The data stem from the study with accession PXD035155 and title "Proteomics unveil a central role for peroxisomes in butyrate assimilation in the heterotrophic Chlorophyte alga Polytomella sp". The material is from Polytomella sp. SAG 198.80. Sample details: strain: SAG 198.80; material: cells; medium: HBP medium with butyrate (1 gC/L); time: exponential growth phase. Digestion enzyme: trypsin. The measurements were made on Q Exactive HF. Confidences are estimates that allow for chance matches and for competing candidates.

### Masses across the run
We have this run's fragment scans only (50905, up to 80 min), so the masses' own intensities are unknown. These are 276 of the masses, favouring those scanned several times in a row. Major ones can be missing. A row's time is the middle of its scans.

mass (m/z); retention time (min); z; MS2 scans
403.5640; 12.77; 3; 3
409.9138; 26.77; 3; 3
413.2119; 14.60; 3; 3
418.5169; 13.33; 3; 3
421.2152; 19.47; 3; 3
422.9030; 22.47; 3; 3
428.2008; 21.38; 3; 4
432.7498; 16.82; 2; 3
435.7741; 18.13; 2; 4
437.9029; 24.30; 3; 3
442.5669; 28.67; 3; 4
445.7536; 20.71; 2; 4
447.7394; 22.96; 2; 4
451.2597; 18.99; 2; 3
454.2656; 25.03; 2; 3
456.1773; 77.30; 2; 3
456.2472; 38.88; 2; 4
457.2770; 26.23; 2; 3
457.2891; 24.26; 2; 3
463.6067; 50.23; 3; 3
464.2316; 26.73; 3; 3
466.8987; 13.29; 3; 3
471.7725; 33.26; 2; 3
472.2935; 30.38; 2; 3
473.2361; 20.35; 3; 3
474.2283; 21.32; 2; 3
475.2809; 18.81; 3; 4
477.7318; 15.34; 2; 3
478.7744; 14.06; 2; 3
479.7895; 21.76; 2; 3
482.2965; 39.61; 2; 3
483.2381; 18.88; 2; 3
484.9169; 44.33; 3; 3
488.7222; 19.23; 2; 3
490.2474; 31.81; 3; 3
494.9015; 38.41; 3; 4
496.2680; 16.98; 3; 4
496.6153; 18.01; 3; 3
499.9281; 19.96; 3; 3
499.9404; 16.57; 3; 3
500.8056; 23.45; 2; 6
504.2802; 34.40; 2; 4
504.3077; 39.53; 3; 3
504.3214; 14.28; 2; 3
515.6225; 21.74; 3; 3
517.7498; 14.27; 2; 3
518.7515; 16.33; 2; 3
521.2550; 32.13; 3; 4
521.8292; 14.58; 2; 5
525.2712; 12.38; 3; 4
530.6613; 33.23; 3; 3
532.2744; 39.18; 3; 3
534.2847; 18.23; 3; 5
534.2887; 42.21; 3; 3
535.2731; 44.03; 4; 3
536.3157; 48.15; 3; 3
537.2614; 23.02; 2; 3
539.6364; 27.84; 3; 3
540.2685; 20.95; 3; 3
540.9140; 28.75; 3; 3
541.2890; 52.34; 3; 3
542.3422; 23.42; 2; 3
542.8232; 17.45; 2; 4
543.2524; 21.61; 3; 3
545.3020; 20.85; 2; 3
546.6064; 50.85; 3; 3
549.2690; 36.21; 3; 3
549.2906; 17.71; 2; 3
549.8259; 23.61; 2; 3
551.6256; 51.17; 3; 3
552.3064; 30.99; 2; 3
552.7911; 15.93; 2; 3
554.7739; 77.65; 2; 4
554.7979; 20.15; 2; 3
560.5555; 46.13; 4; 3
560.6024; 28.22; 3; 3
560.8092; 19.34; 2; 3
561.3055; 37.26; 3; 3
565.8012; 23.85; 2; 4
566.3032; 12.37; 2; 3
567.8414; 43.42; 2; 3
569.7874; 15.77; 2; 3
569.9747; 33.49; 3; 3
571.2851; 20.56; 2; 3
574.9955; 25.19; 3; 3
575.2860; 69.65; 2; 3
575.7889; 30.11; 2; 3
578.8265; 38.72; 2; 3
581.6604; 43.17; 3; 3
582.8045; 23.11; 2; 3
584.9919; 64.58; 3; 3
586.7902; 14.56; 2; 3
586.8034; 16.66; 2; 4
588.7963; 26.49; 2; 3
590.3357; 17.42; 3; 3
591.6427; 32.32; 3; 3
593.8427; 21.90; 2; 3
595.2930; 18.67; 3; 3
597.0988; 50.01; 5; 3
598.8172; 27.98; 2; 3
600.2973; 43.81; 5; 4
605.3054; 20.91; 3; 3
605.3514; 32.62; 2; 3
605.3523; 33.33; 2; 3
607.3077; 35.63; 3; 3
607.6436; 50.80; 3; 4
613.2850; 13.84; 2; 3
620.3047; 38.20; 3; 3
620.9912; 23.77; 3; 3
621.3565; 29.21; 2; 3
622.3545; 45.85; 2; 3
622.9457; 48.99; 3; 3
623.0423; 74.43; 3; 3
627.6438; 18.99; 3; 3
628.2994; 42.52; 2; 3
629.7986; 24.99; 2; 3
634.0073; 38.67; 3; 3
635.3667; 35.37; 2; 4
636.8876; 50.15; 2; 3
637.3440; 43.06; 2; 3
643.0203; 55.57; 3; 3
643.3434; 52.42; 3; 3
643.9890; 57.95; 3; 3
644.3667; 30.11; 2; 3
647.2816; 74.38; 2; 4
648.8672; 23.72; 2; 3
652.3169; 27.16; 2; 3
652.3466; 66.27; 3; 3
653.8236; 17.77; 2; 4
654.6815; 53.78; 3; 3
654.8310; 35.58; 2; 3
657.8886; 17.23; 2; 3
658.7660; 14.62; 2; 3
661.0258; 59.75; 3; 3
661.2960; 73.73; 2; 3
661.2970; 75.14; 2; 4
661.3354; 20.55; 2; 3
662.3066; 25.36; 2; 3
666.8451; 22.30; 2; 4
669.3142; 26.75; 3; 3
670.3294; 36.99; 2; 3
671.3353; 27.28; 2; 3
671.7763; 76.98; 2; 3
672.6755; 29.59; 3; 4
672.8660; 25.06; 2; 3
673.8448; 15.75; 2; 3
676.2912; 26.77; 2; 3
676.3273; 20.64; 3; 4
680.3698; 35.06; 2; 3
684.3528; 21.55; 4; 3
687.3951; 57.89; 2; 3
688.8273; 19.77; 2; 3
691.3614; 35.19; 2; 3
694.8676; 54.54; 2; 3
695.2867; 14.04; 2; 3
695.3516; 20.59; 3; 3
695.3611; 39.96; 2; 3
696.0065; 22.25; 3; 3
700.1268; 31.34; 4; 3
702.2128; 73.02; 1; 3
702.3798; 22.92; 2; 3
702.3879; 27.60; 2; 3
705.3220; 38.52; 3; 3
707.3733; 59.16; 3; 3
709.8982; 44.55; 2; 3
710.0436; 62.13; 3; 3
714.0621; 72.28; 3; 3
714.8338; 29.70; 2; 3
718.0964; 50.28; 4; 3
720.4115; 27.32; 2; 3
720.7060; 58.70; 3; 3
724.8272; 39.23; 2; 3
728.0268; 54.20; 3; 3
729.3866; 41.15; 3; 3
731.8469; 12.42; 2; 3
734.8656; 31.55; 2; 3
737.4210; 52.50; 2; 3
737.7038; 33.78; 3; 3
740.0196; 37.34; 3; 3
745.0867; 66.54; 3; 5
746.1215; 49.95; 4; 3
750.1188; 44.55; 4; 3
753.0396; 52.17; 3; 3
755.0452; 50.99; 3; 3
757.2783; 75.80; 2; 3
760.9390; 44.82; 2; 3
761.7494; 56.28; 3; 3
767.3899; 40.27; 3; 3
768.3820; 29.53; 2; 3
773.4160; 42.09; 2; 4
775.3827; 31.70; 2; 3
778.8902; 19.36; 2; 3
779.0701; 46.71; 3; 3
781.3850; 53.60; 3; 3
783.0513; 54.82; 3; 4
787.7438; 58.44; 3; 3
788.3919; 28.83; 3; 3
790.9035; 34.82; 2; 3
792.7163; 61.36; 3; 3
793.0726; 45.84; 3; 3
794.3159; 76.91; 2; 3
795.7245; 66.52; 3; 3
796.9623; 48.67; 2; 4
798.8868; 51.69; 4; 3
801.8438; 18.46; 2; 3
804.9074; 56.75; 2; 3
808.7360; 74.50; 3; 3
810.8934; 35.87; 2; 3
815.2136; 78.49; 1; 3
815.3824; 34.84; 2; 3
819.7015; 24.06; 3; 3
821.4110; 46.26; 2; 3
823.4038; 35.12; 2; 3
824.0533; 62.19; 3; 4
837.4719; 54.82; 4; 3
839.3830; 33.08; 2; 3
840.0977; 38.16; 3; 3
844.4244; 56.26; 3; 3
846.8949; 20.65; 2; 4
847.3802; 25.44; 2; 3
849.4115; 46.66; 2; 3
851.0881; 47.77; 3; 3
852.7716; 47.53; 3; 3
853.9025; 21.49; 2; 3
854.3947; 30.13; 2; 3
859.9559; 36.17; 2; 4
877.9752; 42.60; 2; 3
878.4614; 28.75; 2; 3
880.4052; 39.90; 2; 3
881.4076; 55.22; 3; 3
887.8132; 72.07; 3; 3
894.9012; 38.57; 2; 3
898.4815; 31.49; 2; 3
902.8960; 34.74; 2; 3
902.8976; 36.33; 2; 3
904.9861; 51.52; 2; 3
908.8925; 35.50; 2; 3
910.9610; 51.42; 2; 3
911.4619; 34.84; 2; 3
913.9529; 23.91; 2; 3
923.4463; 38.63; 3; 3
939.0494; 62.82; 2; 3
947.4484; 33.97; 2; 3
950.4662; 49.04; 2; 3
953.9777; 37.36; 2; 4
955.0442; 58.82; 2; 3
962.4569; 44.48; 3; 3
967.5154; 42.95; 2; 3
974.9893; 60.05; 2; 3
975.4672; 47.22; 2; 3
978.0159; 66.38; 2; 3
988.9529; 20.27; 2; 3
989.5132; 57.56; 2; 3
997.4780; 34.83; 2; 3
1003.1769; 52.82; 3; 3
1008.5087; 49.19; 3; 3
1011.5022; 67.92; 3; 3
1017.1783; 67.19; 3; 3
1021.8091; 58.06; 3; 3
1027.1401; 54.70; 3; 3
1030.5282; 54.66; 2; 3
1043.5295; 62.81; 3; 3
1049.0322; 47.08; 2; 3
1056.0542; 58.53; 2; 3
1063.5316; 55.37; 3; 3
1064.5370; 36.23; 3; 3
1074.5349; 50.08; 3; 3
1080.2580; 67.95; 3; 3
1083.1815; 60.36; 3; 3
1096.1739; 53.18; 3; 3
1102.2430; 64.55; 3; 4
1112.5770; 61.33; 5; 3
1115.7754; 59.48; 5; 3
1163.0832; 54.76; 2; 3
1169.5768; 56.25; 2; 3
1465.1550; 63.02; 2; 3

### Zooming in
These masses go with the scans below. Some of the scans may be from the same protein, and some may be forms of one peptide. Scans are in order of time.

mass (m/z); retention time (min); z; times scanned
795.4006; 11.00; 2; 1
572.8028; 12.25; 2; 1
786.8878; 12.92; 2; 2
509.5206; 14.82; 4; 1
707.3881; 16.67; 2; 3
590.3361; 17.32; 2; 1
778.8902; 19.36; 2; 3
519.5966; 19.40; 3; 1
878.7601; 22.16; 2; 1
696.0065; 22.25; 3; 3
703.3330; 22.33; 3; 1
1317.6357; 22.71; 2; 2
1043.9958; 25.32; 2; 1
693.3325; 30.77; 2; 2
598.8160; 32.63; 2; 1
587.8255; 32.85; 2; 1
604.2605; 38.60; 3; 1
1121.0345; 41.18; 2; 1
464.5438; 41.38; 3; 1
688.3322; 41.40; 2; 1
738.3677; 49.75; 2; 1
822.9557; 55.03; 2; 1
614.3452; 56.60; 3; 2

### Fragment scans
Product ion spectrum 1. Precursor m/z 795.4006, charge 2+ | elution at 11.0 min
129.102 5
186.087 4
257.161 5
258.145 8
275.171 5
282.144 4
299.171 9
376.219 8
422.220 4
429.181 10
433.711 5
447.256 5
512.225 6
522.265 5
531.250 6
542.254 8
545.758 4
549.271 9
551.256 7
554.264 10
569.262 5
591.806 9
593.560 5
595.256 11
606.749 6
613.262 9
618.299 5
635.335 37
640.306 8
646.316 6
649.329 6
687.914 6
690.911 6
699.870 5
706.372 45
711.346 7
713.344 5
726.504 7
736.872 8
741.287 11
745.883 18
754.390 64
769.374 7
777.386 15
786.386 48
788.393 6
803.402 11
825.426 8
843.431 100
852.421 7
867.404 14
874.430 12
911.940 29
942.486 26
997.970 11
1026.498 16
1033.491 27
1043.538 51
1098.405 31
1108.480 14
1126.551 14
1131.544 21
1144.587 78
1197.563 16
Assignments:
275.171  y2
376.219  y3
447.256  y4
635.335  y6
706.372  y7
843.431  y8
422.220  y8++
1043.538  y10
1144.587  y11
646.316  y12++
186.087  b2
299.171  b3
129.102  y1-H2O
257.161  y2-H2O
258.145  y2-NH3
825.426  y8-H2O
282.144  b3-NH3
429.181  b4-NH3
867.404  b8-NH3
433.711  b8-H2O++
1197.563  b12-NH3
713.344  b14-H2O++
Proposed sequence: QGLM[+15.9949]TTVHASTATQK
P(correct): 0.99
Protein: Glyceraldehyde-3-phosphate dehydrogenase (PPAR00522_LOCUS9514, A0A7S0V1G1, Polytomella parva)

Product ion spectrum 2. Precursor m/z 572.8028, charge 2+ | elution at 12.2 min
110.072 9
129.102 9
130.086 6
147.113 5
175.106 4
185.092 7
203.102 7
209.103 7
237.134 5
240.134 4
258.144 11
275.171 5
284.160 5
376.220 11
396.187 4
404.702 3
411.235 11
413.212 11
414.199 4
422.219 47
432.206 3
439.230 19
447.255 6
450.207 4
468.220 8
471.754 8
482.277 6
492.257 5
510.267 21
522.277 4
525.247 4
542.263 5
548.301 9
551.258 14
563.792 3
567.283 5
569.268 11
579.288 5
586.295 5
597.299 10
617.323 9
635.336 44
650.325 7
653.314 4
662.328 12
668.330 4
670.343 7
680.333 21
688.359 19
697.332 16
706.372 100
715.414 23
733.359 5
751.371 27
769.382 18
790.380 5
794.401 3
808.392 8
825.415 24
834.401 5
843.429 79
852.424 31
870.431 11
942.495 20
Relative to scan 1, this peptide measures about 445.20 Da lighter. Shared peaks include scan 1's y2, y3, y4, y6, y7, y8 and y8++.
Assignments:
147.113  y1
275.171  y2
376.220  y3
447.255  y4
548.301  y5
635.336  y6
706.372  y7
843.429  y8
422.219  y8++
942.495  y9
471.754  y9++
522.277  y10++
203.102  b2
439.230  b4
510.267  b5
597.299  b6
769.382  b8
870.431  b9
129.102  y1-H2O
130.086  y1-NH3
258.144  y2-NH3
617.323  y6-H2O
688.359  y7-H2O
825.415  y8-H2O
413.212  y8-H2O++
185.092  b2-H2O
284.160  b3-H2O
492.257  b5-H2O
579.288  b6-H2O
680.333  b7-H2O
751.371  b8-H2O
852.424  b9-H2O
175.106  a2
411.235  a4
563.792  p-H2O++
209.103  internal-HA
237.134  internal-VH
110.072  imm(H)
Proposed sequence: TTVHASTATQK
P(correct): 0.99
Protein: Glyceraldehyde-3-phosphate dehydrogenase (PPAR00522_LOCUS9514, A0A7S0V1G1, Polytomella parva)

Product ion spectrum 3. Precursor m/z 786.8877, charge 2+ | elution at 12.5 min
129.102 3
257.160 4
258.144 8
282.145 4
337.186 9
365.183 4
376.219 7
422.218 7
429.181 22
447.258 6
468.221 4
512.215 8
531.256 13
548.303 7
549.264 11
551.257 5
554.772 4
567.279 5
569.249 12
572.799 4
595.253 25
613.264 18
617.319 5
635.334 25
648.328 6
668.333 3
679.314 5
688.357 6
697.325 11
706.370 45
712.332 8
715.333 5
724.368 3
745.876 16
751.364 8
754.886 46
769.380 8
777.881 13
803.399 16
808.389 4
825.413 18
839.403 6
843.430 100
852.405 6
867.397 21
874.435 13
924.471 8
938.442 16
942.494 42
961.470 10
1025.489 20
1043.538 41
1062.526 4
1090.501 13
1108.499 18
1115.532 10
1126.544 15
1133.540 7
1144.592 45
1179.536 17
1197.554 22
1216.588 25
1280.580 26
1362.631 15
Against scan 1, the neutral mass is about 17.03 Da lighter. The peaks in common include scan 1's y3, y4, y6, y7, y8, y8++, y10 and y11. Shifted by that mass: that scan's b3 to 282.145.
Assignments:
376.219  y3
447.258  y4
548.303  y5
635.334  y6
706.370  y7
843.430  y8
422.218  y8++
942.494  y9
1043.538  y10
1144.592  y11
572.799  y11++
282.145  b3
429.181  b4
867.397  b8
938.442  b9
1197.554  b12
129.102  y1-H2O
257.160  y2-H2O
258.144  y2-NH3
617.319  y6-H2O
688.357  y7-H2O
825.413  y8-H2O
365.183  b4-CH4SO
512.215  b5-H2O
567.279  b6-CH4SO
613.264  b6-H2O
712.332  b7-H2O
803.399  b8-CH4SO
874.435  b9-CH4SO
961.470  b10-CH4SO
1062.526  b11-CH4SO
1108.499  b11-H2O
1179.536  b12-H2O
1280.580  b13-H2O
839.403  a8
754.886  p-CH4SO++
777.881  p-H2O++
Proposed sequence: [-17.0265]-QGLM[+15.9949]TTVHASTATQK
P(correct): 0.99
Protein: Glyceraldehyde-3-phosphate dehydrogenase (PPAR00522_LOCUS9514, A0A7S0V1G1, Polytomella parva)

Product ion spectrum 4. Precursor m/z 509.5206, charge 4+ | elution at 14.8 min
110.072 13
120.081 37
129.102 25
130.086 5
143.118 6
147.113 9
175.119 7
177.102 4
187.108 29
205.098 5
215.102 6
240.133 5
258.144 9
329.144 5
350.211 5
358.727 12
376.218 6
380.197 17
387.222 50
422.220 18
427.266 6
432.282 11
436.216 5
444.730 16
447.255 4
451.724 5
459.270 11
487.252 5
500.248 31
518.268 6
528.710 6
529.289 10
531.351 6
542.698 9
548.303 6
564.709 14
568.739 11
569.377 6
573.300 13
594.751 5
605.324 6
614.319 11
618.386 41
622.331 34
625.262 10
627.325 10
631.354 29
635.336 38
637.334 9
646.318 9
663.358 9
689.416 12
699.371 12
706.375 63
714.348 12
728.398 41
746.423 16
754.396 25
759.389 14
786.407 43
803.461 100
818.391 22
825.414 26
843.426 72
Compared with scan 1, the neutral mass is about 445.27 Da heavier. The peaks in common include scan 1's y3, y4, y6, y7, y8, y8++ and y12++. Shifted by that mass: that scan's b2 to 631.354 (b6 here).
Assignments:
147.113  y1
376.218  y3
447.255  y4
548.303  y5
635.336  y6
706.375  y7
843.426  y8
422.220  y8++
646.318  y12++
573.300  y16+++
205.098  b2
631.354  b6
129.102  y1-H2O
130.086  y1-NH3
258.144  y2-NH3
825.414  y8-H2O
614.319  y12-CH4SO++
177.102  a2
427.266  internal-GIKQ
110.072  imm(H)
120.081  imm(F)
Proposed sequence: FGIKQGLM[+15.9949]TTVHASTATQK
P(correct): 0.99
Protein: Glyceraldehyde-3-phosphate dehydrogenase (PPAR00522_LOCUS9514, A0A7S0V1G1, Polytomella parva)

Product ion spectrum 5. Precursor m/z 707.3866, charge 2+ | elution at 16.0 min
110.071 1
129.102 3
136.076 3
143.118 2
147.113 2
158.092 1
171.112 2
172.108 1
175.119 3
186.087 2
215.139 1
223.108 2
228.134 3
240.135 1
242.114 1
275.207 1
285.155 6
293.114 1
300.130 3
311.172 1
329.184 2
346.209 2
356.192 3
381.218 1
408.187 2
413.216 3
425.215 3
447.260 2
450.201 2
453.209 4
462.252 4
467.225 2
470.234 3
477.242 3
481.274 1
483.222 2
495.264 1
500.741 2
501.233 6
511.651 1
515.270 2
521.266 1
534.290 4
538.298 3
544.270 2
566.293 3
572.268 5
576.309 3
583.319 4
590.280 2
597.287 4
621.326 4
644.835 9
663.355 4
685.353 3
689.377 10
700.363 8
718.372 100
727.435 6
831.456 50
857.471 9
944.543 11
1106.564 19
Assignments:
147.113  y1
346.209  y4
447.260  y5
534.290  y6
621.326  y7
718.372  y8
831.456  y9
944.543  y10
171.112  b2
285.155  b3
356.192  b4
470.234  b5
583.319  b6
129.102  y1-H2O
329.184  y4-NH3
700.363  y8-H2O
663.355  y14-NH3++
453.209  b5-NH3
566.293  b6-NH3
143.118  a2
158.092  internal-NA-CO
186.087  internal-NA
228.134  internal-NI
300.130  internal-NAN
413.216  internal-NANI
501.233  internal-PSSTGA
Proposed sequence: AVNANIIPSSTGAAK
P(correct): 0.99
Protein: Glyceraldehyde-3-phosphate dehydrogenase (PPAR00522_LOCUS9514, A0A7S0V1G1, Polytomella parva)

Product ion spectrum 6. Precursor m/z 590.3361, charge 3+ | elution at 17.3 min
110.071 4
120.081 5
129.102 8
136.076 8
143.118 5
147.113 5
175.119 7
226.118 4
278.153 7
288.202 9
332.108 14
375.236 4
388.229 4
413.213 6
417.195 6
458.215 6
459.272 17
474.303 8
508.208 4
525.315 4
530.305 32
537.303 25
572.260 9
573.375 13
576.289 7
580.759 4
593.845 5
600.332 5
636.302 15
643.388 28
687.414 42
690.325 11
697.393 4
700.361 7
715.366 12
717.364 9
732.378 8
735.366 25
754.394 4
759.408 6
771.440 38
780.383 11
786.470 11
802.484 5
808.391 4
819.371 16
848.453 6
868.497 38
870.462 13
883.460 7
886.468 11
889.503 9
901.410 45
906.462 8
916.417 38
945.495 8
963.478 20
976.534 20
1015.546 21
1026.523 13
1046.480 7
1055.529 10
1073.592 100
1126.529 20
Against scan 5, this peptide measures about 355.23 Da heavier. Recurring here: that scan's y1. Shifted by that mass: that scan's y5 to 802.484 (y9 here), y6 to 889.503 (y10 here), y7 to 976.534 (y11 here), y8 to 1073.592 (y12 here).
Assignments:
147.113  y1
573.375  y6
802.484  y9
889.503  y10
976.534  y11
1073.592  y12
537.303  y12++
593.845  y13++
129.102  y1-H2O
143.118  a2
413.213  internal-NANI
Proposed sequence: AVNANIIPSSTGAAKAVGK
P(correct): 0.90
Protein: Glyceraldehyde-3-phosphate dehydrogenase (PPAR00522_LOCUS9514, A0A7S0V1G1, Polytomella parva)

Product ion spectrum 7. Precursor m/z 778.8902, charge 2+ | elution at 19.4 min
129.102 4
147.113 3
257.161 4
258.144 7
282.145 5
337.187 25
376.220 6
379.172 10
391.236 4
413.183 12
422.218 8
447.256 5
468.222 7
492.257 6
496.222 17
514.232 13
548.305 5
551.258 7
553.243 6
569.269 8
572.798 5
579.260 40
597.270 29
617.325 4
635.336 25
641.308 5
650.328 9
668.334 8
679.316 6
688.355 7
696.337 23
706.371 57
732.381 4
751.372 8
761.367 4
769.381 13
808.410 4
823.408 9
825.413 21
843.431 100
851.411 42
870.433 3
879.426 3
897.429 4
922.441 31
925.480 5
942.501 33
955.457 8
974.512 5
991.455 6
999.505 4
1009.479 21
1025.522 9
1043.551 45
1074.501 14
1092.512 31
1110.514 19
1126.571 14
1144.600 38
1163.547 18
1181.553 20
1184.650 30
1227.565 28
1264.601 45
Compared with scan 3, this peptide measures about 15.99 Da lighter. The peaks in common include scan 3's y6, y7, y8, y8++, y9, y10, y11 and y11++. Shifted by that mass: scan 3's b4 to 413.183, b8 to 851.411, b9 to 922.441, b12 to 1181.553.
Assignments:
147.113  y1
376.220  y3
447.256  y4
548.305  y5
635.336  y6
706.371  y7
843.431  y8
422.218  y8++
942.501  y9
1043.551  y10
1144.600  y11
572.798  y11++
282.145  b3
413.183  b4
514.232  b5
851.411  b8
922.441  b9
1009.479  b10
1110.514  b11
1181.553  b12
129.102  y1-H2O
257.161  y2-H2O
258.144  y2-NH3
617.325  y6-H2O
688.355  y7-H2O
825.413  y8-H2O
925.480  y9-NH3
1025.522  y10-H2O
1126.571  y11-H2O
496.222  b5-H2O
597.270  b6-H2O
696.337  b7-H2O
991.455  b10-H2O
1092.512  b11-H2O
1163.547  b12-H2O
1264.601  b13-H2O
823.408  a8
Proposed sequence: [-17.0265]-QGLMTTVHASTATQK
P(correct): 0.99
Protein: Glyceraldehyde-3-phosphate dehydrogenase (PPAR00522_LOCUS9514, A0A7S0V1G1, Polytomella parva)

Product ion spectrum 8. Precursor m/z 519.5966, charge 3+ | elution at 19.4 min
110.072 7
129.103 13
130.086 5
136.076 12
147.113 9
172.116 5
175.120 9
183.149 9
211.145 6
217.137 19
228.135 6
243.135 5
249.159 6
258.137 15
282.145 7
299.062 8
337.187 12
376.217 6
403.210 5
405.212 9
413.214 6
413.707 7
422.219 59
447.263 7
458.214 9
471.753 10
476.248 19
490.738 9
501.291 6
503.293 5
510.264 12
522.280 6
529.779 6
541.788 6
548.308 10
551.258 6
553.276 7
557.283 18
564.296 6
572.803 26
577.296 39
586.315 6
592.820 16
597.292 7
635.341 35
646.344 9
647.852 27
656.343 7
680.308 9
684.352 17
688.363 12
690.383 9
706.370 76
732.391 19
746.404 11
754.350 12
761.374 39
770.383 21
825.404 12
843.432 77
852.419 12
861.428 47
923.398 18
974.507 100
The same neutral mass as scan 7, at another charge and at about the same time. The peaks in common include scan 7's y3, y4, y5, y6, y7, y8, y8++ and y11++.
Assignments:
147.113  y1
376.217  y3
447.263  y4
548.308  y5
635.341  y6
706.370  y7
843.432  y8
422.219  y8++
471.753  y9++
522.280  y10++
572.803  y11++
282.145  b3
129.103  y1-H2O
130.086  y1-NH3
688.363  y7-H2O
413.214  y8-H2O++
413.707  y8-NH3++
564.296  y11-NH3++
110.072  imm(H)
Proposed sequence: [-17.0265]-QGLMTTVHASTATQK
P(correct): 0.99
Protein: Glyceraldehyde-3-phosphate dehydrogenase (PPAR00522_LOCUS9514, A0A7S0V1G1, Polytomella parva)

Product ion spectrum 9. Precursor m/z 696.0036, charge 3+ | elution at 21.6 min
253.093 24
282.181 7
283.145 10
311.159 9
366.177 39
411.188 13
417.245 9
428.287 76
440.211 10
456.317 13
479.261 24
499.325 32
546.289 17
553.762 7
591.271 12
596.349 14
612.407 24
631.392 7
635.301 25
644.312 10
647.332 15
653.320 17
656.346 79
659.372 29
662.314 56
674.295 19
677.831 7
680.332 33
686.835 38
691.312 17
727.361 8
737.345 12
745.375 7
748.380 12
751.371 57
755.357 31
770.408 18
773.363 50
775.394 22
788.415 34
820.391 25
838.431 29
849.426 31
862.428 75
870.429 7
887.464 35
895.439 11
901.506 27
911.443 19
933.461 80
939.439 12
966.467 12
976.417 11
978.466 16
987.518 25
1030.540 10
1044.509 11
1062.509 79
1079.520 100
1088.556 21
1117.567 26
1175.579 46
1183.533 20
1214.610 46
Assignments:
428.287  y4
499.325  y5
612.407  y6
987.518  y9
253.093  b2
366.177  b3
479.261  b4
680.332  b6
751.371  b7
820.391  b8-H2O
411.188  b8-NH3++
282.181  internal-LAP
Proposed sequence: DHIISNASC[+57.0215]TTNC[+57.0215]LAPLAK
P(correct): 0.99
Protein: Glyceraldehyde-3-phosphate dehydrogenase (PPAR00522_LOCUS9514, A0A7S0V1G1, Polytomella parva)

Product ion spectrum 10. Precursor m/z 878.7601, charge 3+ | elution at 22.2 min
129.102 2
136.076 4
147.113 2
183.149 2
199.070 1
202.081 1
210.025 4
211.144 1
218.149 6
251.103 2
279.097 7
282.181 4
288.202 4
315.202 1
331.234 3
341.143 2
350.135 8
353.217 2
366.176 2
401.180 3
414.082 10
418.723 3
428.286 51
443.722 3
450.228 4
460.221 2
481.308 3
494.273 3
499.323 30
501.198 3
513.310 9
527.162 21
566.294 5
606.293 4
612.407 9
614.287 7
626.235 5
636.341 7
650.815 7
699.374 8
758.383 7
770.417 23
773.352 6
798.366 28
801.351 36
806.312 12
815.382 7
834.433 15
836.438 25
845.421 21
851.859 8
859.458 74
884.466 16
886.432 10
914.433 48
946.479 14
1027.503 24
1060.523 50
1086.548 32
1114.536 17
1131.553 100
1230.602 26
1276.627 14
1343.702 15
Compared with scan 9, this peptide measures about 548.27 Da heavier. Shared peaks include scan 9's y4, y5 and y6. Shifted by that mass: that scan's b2 to 801.351 (b7 here), b3 to 914.433 (b8 here).
Assignments:
147.113  y1
218.149  y2
331.234  y3
428.286  y4
499.323  y5
612.407  y6
494.273  y9++
279.097  b2
350.135  b3
801.351  b7
401.180  b7++
914.433  b8
129.102  y1-H2O
1230.602  y11-H2O
606.293  b11-NH3++
251.103  a2
773.352  a7
282.181  internal-LAP
353.217  internal-APLA
366.176  internal-DHI
136.076  imm(Y)
Proposed sequence: YDAAKDHIISNASC[+57.0215]TTNC[+57.0215]LAPLAK
P(correct): 0.99
Protein: Glyceraldehyde-3-phosphate dehydrogenase (PPAR00522_LOCUS9514, A0A7S0V1G1, Polytomella parva)

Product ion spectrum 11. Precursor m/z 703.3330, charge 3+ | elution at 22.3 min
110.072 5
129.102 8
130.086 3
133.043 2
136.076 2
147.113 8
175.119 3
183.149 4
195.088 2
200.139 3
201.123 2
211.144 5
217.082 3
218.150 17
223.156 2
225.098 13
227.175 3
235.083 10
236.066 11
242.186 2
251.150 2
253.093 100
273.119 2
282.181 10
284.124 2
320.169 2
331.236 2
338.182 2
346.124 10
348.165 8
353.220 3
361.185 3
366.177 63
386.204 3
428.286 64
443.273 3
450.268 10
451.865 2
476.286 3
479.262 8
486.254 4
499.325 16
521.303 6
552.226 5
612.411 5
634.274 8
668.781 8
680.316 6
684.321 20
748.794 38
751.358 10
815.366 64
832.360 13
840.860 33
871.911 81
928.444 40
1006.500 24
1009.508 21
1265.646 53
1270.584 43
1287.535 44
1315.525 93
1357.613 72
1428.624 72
Assignments: -
Proposed sequence: unassigned

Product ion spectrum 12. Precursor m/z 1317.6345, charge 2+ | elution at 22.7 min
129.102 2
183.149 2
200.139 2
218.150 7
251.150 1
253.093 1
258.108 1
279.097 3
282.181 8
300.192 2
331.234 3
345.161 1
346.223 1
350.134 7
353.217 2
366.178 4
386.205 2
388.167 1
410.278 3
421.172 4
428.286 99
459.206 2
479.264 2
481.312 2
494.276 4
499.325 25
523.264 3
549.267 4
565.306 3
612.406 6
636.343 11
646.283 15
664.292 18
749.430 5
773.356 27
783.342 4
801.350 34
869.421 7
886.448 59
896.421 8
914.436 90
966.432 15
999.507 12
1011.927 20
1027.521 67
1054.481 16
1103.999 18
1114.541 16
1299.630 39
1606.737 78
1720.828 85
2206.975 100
The same neutral mass as scan 10, at another charge. The peaks in common include that scan's b3, b7, b8, y2, y3, y4, y5 and y6.
Assignments:
218.150  y2
331.234  y3
428.286  y4
499.325  y5
612.406  y6
1720.828  y16
279.097  b2
350.134  b3
421.172  b4
549.267  b5
664.292  b6
801.350  b7
914.436  b8
1027.521  b9
1114.541  b10
1299.630  b12
1011.927  b18++
2206.975  b20
1103.999  b20++
129.102  y1-H2O
200.139  y2-H2O
410.278  y4-H2O
646.283  b6-H2O
783.342  b7-H2O
896.421  b8-H2O
773.356  a7
251.150  internal-HI
253.093  internal-DH
258.108  internal-DAA
282.181  internal-LAP
345.161  internal-C[+57.0215]LA
353.217  internal-APLA
366.178  internal-DHI
386.205  internal-DAAK
388.167  internal-NC[+57.0215]L
479.264  internal-DHII
Proposed sequence: YDAAKDHIISNASC[+57.0215]TTNC[+57.0215]LAPLAK
P(correct): 0.99
Protein: Glyceraldehyde-3-phosphate dehydrogenase (PPAR00522_LOCUS9514, A0A7S0V1G1, Polytomella parva)

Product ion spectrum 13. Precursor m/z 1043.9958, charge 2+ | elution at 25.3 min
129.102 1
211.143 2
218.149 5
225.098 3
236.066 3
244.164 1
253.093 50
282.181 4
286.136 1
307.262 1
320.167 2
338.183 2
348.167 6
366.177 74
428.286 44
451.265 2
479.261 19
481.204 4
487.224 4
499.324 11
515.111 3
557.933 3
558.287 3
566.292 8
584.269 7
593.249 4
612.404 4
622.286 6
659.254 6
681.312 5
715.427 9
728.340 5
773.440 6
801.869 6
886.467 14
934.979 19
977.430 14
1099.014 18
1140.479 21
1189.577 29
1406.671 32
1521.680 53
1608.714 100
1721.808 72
Compared with scan 9, this peptide measures about 0.99 Da heavier. The peaks in common include that scan's b2, b3, b4, y4, y5 and y6. Moved by the same mass: that scan's b6 to 681.312.
Assignments:
218.149  y2
428.286  y4
499.324  y5
612.404  y6
886.467  y8
1406.671  y13
1521.680  y14
1608.714  y15
1721.808  y16
253.093  b2
366.177  b3
479.261  b4
566.292  b5
681.312  b6
129.102  y1-H2O
348.167  b3-H2O
225.098  a2
338.183  a3
451.265  a4
211.143  internal-PL
282.181  internal-LAP
Proposed sequence: DHIISN[+0.9840]ASC[+57.0215]TTNC[+57.0215]LAPLAK
P(correct): 0.99
Protein: Glyceraldehyde-3-phosphate dehydrogenase (PPAR00522_LOCUS9514, A0A7S0V1G1, Polytomella parva)

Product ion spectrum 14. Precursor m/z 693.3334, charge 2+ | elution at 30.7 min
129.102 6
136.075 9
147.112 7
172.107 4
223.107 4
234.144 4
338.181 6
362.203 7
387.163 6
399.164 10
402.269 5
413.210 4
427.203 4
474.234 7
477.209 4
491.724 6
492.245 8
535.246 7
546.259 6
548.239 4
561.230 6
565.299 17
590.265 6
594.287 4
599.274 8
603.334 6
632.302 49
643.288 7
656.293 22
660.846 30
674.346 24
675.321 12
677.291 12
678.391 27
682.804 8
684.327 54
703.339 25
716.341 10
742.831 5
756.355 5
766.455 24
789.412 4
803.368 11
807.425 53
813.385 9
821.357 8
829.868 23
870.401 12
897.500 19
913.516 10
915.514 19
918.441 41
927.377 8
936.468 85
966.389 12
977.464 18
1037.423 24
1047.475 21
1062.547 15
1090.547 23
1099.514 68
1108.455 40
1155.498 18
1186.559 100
Assignments:
147.112  y1
402.269  y4
565.299  y5
807.425  y7
936.468  y8
1186.559  y10
821.357  b7
129.102  y1-H2O
789.412  y7-H2O
561.230  b5-H2O
966.389  b8-H2O
1037.423  b9-H2O
1108.455  b10-H2O
172.107  a2
684.327  p-H2O++
136.075  imm(Y)
Proposed sequence: QASYEEIM[+31.9898]AALK
P(correct): 0.90
Protein: Glyceraldehyde-3-phosphate dehydrogenase (PPAR00522_LOCUS9514, A0A7S0V1G1, Polytomella parva)

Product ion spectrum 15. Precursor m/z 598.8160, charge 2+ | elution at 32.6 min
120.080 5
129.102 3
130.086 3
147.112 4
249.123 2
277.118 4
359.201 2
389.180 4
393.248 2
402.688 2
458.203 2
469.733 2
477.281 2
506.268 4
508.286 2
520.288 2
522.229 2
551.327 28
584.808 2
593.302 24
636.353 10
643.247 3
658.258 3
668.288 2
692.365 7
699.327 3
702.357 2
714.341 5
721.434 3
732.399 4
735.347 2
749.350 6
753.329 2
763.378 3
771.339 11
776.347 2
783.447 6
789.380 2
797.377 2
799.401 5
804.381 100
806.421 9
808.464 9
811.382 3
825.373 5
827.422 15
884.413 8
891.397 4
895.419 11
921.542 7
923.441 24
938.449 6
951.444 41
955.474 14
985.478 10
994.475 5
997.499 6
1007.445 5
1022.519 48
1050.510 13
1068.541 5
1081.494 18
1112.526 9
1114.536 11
Assignments:
147.112  y1
393.248  y3
714.341  y6
827.422  y7
955.474  y8
804.381  b8
951.444  b9
1050.510  b10
129.102  y1-H2O
130.086  y1-NH3
938.449  y8-NH3
469.733  y8-NH3++
1022.519  a10
120.080  imm(F)
Proposed sequence: AGIQLSPDFVK + a sodium ion in place of a proton (+21.982 Da) (site open)
P(correct): 0.90
Protein: Glyceraldehyde-3-phosphate dehydrogenase (PPAR00522_LOCUS9514, A0A7S0V1G1, Polytomella parva)

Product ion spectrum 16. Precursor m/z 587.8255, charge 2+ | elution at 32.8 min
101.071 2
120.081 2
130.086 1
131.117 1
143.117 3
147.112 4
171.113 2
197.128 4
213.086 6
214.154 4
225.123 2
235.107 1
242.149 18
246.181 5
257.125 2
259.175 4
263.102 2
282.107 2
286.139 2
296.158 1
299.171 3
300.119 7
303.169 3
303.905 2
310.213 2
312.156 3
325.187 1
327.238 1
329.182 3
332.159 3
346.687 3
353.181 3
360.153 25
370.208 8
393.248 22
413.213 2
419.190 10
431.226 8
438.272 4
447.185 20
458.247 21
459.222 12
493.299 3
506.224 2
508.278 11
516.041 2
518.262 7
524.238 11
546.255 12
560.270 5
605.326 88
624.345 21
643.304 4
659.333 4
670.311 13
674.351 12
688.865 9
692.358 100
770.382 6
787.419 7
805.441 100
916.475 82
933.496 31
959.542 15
Relative to scan 15, this peptide measures about 21.98 Da lighter. Shared peaks include scan 15's y1 and y3. Moved by the same mass: that scan's y6 to 692.358, y7 to 805.441, y8 to 933.496.
Assignments:
147.112  y1
246.181  y2
393.248  y3
508.278  y4
605.326  y5
303.169  y5++
692.358  y6
346.687  y6++
805.441  y7
933.496  y8
242.149  b3
370.208  b4
130.086  y1-NH3
674.351  y6-H2O
916.475  y8-NH3
458.247  y8-H2O++
353.181  b4-NH3
101.071  a2
214.154  a3
143.117  internal-GI-CO
171.113  internal-GI
213.086  internal-PD
235.107  internal-DF-CO
263.102  internal-DF
282.107  internal-SPD-H2O
299.171  internal-GIQ
300.119  internal-SPD
329.182  internal-QLS
360.153  internal-PDF
447.185  internal-SPDF
459.222  internal-PDFV
120.081  imm(F)
Proposed sequence: AGIQLSPDFVK
P(correct): 0.99
Protein: Glyceraldehyde-3-phosphate dehydrogenase (PPAR00522_LOCUS9514, A0A7S0V1G1, Polytomella parva)

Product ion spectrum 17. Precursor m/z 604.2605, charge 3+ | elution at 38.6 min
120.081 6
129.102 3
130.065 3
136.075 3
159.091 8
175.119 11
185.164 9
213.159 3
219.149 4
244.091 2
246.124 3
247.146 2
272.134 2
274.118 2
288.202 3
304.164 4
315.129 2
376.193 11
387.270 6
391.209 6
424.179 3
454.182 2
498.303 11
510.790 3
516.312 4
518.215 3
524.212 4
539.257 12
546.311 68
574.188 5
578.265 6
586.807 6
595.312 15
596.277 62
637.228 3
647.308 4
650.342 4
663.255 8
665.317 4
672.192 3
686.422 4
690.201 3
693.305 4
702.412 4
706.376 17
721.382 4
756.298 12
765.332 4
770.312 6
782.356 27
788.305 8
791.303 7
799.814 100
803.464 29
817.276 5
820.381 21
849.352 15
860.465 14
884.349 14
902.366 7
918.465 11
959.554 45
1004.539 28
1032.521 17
Assignments:
175.119  y1
376.193  y3
539.257  y4
596.277  y5
782.356  y6
524.212  y8++
663.255  y10++
756.298  y11++
799.814  y12++
849.352  y13++
213.159  b2
272.134  y2-NH3
578.265  y5-H2O
765.332  y6-NH3
791.303  y12-NH3++
185.164  a2
246.124  internal-SW-CO
274.118  internal-SW
136.075  imm(Y)
159.091  imm(W)
Proposed sequence: LVSWYDNEWGYSNR + a sodium ion in place of a proton (+21.982 Da) (site open)
P(correct): 0.90
Protein: Glyceraldehyde-3-phosphate dehydrogenase (PPAR00522_LOCUS9514, A0A7S0V1G1, Polytomella parva)

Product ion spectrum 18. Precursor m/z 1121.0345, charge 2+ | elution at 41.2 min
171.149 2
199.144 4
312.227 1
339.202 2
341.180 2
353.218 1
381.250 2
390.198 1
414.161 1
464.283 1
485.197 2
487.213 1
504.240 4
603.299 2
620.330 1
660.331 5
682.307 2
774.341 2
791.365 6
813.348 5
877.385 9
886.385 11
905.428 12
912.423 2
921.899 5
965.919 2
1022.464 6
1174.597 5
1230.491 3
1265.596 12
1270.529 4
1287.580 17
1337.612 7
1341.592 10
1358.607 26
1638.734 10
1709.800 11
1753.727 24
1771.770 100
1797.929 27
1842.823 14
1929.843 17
Assignments:
390.198  y3
504.240  y4
603.299  y5
660.331  y6
791.365  y7
1265.596  y11
1771.770  y16
886.385  y16++
1842.823  y17
921.899  y17++
1929.843  y18
199.144  b2
312.227  b3
905.428  b9
1638.734  b16
487.213  y4-NH3
774.341  y7-NH3
877.385  y16-H2O++
381.250  b4-H2O
171.149  a2
Proposed sequence: VVISAPSNDAPMFVMGVNNEK with a sodium ion in place of a proton (+21.982 Da) (unlocalised)
P(correct): 0.90
Protein: Glyceraldehyde-3-phosphate dehydrogenase (PPAR00522_LOCUS9514, A0A7S0V1G1, Polytomella parva)

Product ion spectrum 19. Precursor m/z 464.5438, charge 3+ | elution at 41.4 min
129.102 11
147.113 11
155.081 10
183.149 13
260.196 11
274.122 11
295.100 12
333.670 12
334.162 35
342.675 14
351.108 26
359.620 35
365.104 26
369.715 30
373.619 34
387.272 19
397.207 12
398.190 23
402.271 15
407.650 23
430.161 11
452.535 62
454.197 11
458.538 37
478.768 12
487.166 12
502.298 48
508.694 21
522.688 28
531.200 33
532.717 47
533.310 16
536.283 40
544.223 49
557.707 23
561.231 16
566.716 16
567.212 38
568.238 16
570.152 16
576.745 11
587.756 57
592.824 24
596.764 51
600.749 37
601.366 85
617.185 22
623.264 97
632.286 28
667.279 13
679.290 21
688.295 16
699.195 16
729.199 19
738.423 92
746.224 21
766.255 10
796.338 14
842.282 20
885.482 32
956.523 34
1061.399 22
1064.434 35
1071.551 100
Assignments:
147.113  y1
260.196  y2
402.271  y4
533.310  y5
596.764  y10++
632.286  y11++
617.185  b5
746.224  b6
1061.399  b9
129.102  y1-H2O
587.756  y10-H2O++
729.199  b6-NH3
842.282  b7-NH3
458.538  p-H2O+++
Proposed sequence: QASYEEIMAALK, carrying a calcium ion in place of two protons (+37.947 Da) at an undetermined site
P(correct): 0.90
Protein: Glyceraldehyde-3-phosphate dehydrogenase (PPAR00522_LOCUS9514, A0A7S0V1G1, Polytomella parva)

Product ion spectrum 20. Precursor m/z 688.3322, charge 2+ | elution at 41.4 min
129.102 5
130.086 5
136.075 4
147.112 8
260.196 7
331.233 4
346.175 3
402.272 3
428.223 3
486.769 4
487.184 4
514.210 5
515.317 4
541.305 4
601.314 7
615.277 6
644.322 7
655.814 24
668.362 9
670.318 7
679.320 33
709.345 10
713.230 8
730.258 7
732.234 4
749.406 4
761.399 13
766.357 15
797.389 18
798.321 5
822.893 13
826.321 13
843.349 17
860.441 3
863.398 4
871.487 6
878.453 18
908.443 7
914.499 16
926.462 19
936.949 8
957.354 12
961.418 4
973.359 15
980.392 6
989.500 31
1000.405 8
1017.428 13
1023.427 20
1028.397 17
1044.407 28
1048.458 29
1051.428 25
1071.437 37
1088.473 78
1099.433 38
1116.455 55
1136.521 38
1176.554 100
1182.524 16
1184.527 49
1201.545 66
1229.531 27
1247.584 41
Compared with scan 14, the neutral mass is about 10.00 Da lighter. Recurring here: that scan's y1 and y4. Shifted by that mass: scan 14's y8 to 926.462, y10 to 1176.554.
Assignments:
147.112  y1
260.196  y2
331.233  y3
402.272  y4
926.462  y8
1176.554  y10
1247.584  y11
730.258  b6
843.349  b7
1116.455  b10
1229.531  b11
129.102  y1-H2O
130.086  y1-NH3
908.443  y8-H2O
713.230  b6-NH3
826.321  b7-NH3
957.354  b8-NH3
1028.397  b9-NH3
1099.433  b10-NH3
1088.473  a10
1201.545  a11
679.320  p-H2O++
136.075  imm(Y)
Proposed sequence: QASYEEIMAALK plus a sodium ion in place of a proton (+21.982 Da), site not determined
P(correct): 0.90
Protein: Glyceraldehyde-3-phosphate dehydrogenase (PPAR00522_LOCUS9514, A0A7S0V1G1, Polytomella parva)

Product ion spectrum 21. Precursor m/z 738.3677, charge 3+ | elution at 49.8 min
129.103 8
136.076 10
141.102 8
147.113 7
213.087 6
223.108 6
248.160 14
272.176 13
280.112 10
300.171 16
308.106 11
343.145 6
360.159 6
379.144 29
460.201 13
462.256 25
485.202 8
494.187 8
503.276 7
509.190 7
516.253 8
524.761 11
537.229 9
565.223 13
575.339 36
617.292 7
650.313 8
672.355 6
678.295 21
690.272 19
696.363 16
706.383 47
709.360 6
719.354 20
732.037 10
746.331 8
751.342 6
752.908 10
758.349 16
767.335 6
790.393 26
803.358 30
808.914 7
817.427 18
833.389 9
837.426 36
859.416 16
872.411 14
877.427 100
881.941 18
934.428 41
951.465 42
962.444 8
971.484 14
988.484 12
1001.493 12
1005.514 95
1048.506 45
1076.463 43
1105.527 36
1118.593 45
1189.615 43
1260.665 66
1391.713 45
Assignments:
147.113  y1
503.276  y4
719.354  y6
790.393  y7
877.427  y8
1005.514  y9
1118.593  y10
1260.665  y12
1391.713  y13
696.363  y13++
752.908  y14++
817.427  y15++
881.941  y16++
129.103  y1-H2O
859.416  y8-H2O
988.484  y9-NH3
808.914  y15-NH3++
690.272  b6-H2O
803.358  b7-H2O
1076.463  b10-H2O
732.037  p-H2O+++
136.076  imm(Y)
Proposed sequence: QASYEEIMAALKSASENELK via the M+1 peak
P(correct): 0.99
Protein: Glyceraldehyde-3-phosphate dehydrogenase (PPAR00522_LOCUS9514, A0A7S0V1G1, Polytomella parva)

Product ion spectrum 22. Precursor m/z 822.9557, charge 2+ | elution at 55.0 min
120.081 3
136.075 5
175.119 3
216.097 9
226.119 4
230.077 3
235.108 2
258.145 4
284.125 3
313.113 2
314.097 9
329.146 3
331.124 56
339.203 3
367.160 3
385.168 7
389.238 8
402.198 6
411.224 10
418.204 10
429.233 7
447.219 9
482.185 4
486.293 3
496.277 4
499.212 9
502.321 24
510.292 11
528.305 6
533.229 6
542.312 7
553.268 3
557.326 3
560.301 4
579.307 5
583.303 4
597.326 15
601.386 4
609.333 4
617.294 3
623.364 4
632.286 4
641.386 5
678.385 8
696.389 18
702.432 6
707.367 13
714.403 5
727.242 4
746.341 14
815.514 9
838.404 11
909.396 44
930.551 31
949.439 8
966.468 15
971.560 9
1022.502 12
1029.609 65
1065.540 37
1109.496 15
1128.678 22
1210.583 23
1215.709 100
Assignments:
389.238  y3
502.321  y4
601.386  y5
702.432  y6
815.514  y7
930.551  y8
1029.609  y9
1128.678  y10
1215.709  y11
216.097  b2
331.124  b3
258.145  y2-H2O
313.113  b3-H2O
314.097  b3-NH3
499.212  b5-H2O
230.077  internal-ND
429.233  internal-VDLT
Proposed sequence: TNDVSVVDLTVLLEK
P(correct): 0.99
Protein: Glyceraldehyde-3-phosphate dehydrogenase (PPAR00522_LOCUS9514, A0A7S0V1G1, Polytomella parva)

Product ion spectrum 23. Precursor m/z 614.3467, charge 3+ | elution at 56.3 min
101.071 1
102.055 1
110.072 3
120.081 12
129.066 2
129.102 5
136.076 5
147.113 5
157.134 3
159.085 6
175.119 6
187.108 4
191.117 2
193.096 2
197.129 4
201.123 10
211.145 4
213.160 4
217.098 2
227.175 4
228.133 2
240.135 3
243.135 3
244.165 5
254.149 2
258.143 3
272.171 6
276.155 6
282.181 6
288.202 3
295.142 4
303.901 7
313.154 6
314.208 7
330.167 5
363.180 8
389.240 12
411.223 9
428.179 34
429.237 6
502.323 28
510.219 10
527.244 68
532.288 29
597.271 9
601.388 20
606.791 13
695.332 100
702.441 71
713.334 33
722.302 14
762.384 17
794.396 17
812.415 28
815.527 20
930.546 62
Compared with scan 22, the neutral mass is about 196.12 Da heavier. Shared peaks include that scan's y3, y4, y5, y6, y7 and y8. Moved by the same mass: that scan's b3 to 527.244 (b5 here).
Assignments:
147.113  y1
276.155  y2
389.240  y3
502.323  y4
601.388  y5
702.441  y6
815.527  y7
930.546  y8
197.129  b2
527.244  b5
812.415  b8
129.102  y1-H2O
258.143  y2-H2O
510.219  b5-NH3
695.332  b7-H2O
794.396  b8-H2O
187.108  internal-VS
201.123  internal-TV
213.160  internal-VL
227.175  internal-LL
243.135  internal-LE
314.208  internal-LTV
330.167  internal-DLT
428.179  internal-PTND
429.237  internal-VDLT
102.055  imm(E)
Proposed sequence: VPTNDVSVVDLTVLLEK
P(correct): 0.99
Protein: Glyceraldehyde-3-phosphate dehydrogenase (PPAR00522_LOCUS9514, A0A7S0V1G1, Polytomella parva)

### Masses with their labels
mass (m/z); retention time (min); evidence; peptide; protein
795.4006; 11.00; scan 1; QGLM[+15.9949]TTVHASTATQK; Glyceraldehyde-3-phosphate dehydrogenase (A0A7S0V1G1)
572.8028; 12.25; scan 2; TTVHASTATQK; Glyceraldehyde-3-phosphate dehydrogenase (A0A7S0V1G1)
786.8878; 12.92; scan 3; [-17.0265]-QGLM[+15.9949]TTVHASTATQK; Glyceraldehyde-3-phosphate dehydrogenase (A0A7S0V1G1)
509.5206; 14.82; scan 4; FGIKQGLM[+15.9949]TTVHASTATQK; Glyceraldehyde-3-phosphate dehydrogenase (A0A7S0V1G1)
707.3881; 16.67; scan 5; AVNANIIPSSTGAAK; Glyceraldehyde-3-phosphate dehydrogenase (A0A7S0V1G1)
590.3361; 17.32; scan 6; AVNANIIPSSTGAAKAVGK; Glyceraldehyde-3-phosphate dehydrogenase (A0A7S0V1G1)
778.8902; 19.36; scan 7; [-17.0265]-QGLMTTVHASTATQK; Glyceraldehyde-3-phosphate dehydrogenase (A0A7S0V1G1)
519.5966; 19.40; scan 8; [-17.0265]-QGLMTTVHASTATQK; Glyceraldehyde-3-phosphate dehydrogenase (A0A7S0V1G1)
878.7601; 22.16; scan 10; YDAAKDHIISNASC[+57.0215]TTNC[+57.0215]LAPLAK; Glyceraldehyde-3-phosphate dehydrogenase (A0A7S0V1G1)
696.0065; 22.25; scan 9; DHIISNASC[+57.0215]TTNC[+57.0215]LAPLAK; Glyceraldehyde-3-phosphate dehydrogenase (A0A7S0V1G1)
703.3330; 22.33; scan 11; unknown; -
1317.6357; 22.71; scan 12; YDAAKDHIISNASC[+57.0215]TTNC[+57.0215]LAPLAK; Glyceraldehyde-3-phosphate dehydrogenase (A0A7S0V1G1)
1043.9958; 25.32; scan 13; DHIISN[+0.9840]ASC[+57.0215]TTNC[+57.0215]LAPLAK; Glyceraldehyde-3-phosphate dehydrogenase (A0A7S0V1G1)
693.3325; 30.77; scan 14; QASYEEIM[+31.9898]AALK; Glyceraldehyde-3-phosphate dehydrogenase (A0A7S0V1G1)
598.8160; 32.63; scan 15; AGIQLSPDFVK + a sodium ion in place of a proton (+21.982 Da) (site open); Glyceraldehyde-3-phosphate dehydrogenase (A0A7S0V1G1)
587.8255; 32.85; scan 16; AGIQLSPDFVK; Glyceraldehyde-3-phosphate dehydrogenase (A0A7S0V1G1)
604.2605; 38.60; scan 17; LVSWYDNEWGYSNR and a sodium ion in place of a proton (+21.982 Da), position not fixed by the fragments; Glyceraldehyde-3-phosphate dehydrogenase (A0A7S0V1G1)
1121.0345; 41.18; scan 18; VVISAPSNDAPMFVMGVNNEK with a sodium ion in place of a proton (+21.982 Da); the site is not settled; Glyceraldehyde-3-phosphate dehydrogenase (A0A7S0V1G1)
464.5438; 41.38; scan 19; QASYEEIMAALK, carrying a calcium ion in place of two protons (+37.947 Da) at an undetermined site; Glyceraldehyde-3-phosphate dehydrogenase (A0A7S0V1G1)
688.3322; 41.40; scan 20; QASYEEIMAALK and a sodium ion in place of a proton (+21.982 Da), position not fixed by the fragments; Glyceraldehyde-3-phosphate dehydrogenase (A0A7S0V1G1)
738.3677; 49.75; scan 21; QASYEEIMAALKSASENELK via the M+1 peak; Glyceraldehyde-3-phosphate dehydrogenase (A0A7S0V1G1)
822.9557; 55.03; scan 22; TNDVSVVDLTVLLEK; Glyceraldehyde-3-phosphate dehydrogenase (A0A7S0V1G1)
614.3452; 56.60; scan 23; VPTNDVSVVDLTVLLEK; Glyceraldehyde-3-phosphate dehydrogenase (A0A7S0V1G1)

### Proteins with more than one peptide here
- Scans 1, 2, 3, 4, 5, 6, 7, 8, 9, 10, 12, 13, 14, 15, 16, 17, 18, 19, 20, 21, 22 and 23: 14 peptides of Glyceraldehyde-3-phosphate dehydrogenase (PPAR00522_LOCUS9514, A0A7S0V1G1, Polytomella parva). These scans cover residues 146-190, 196-214, 229-247, 263-299 and 327-351 of its 366 residues.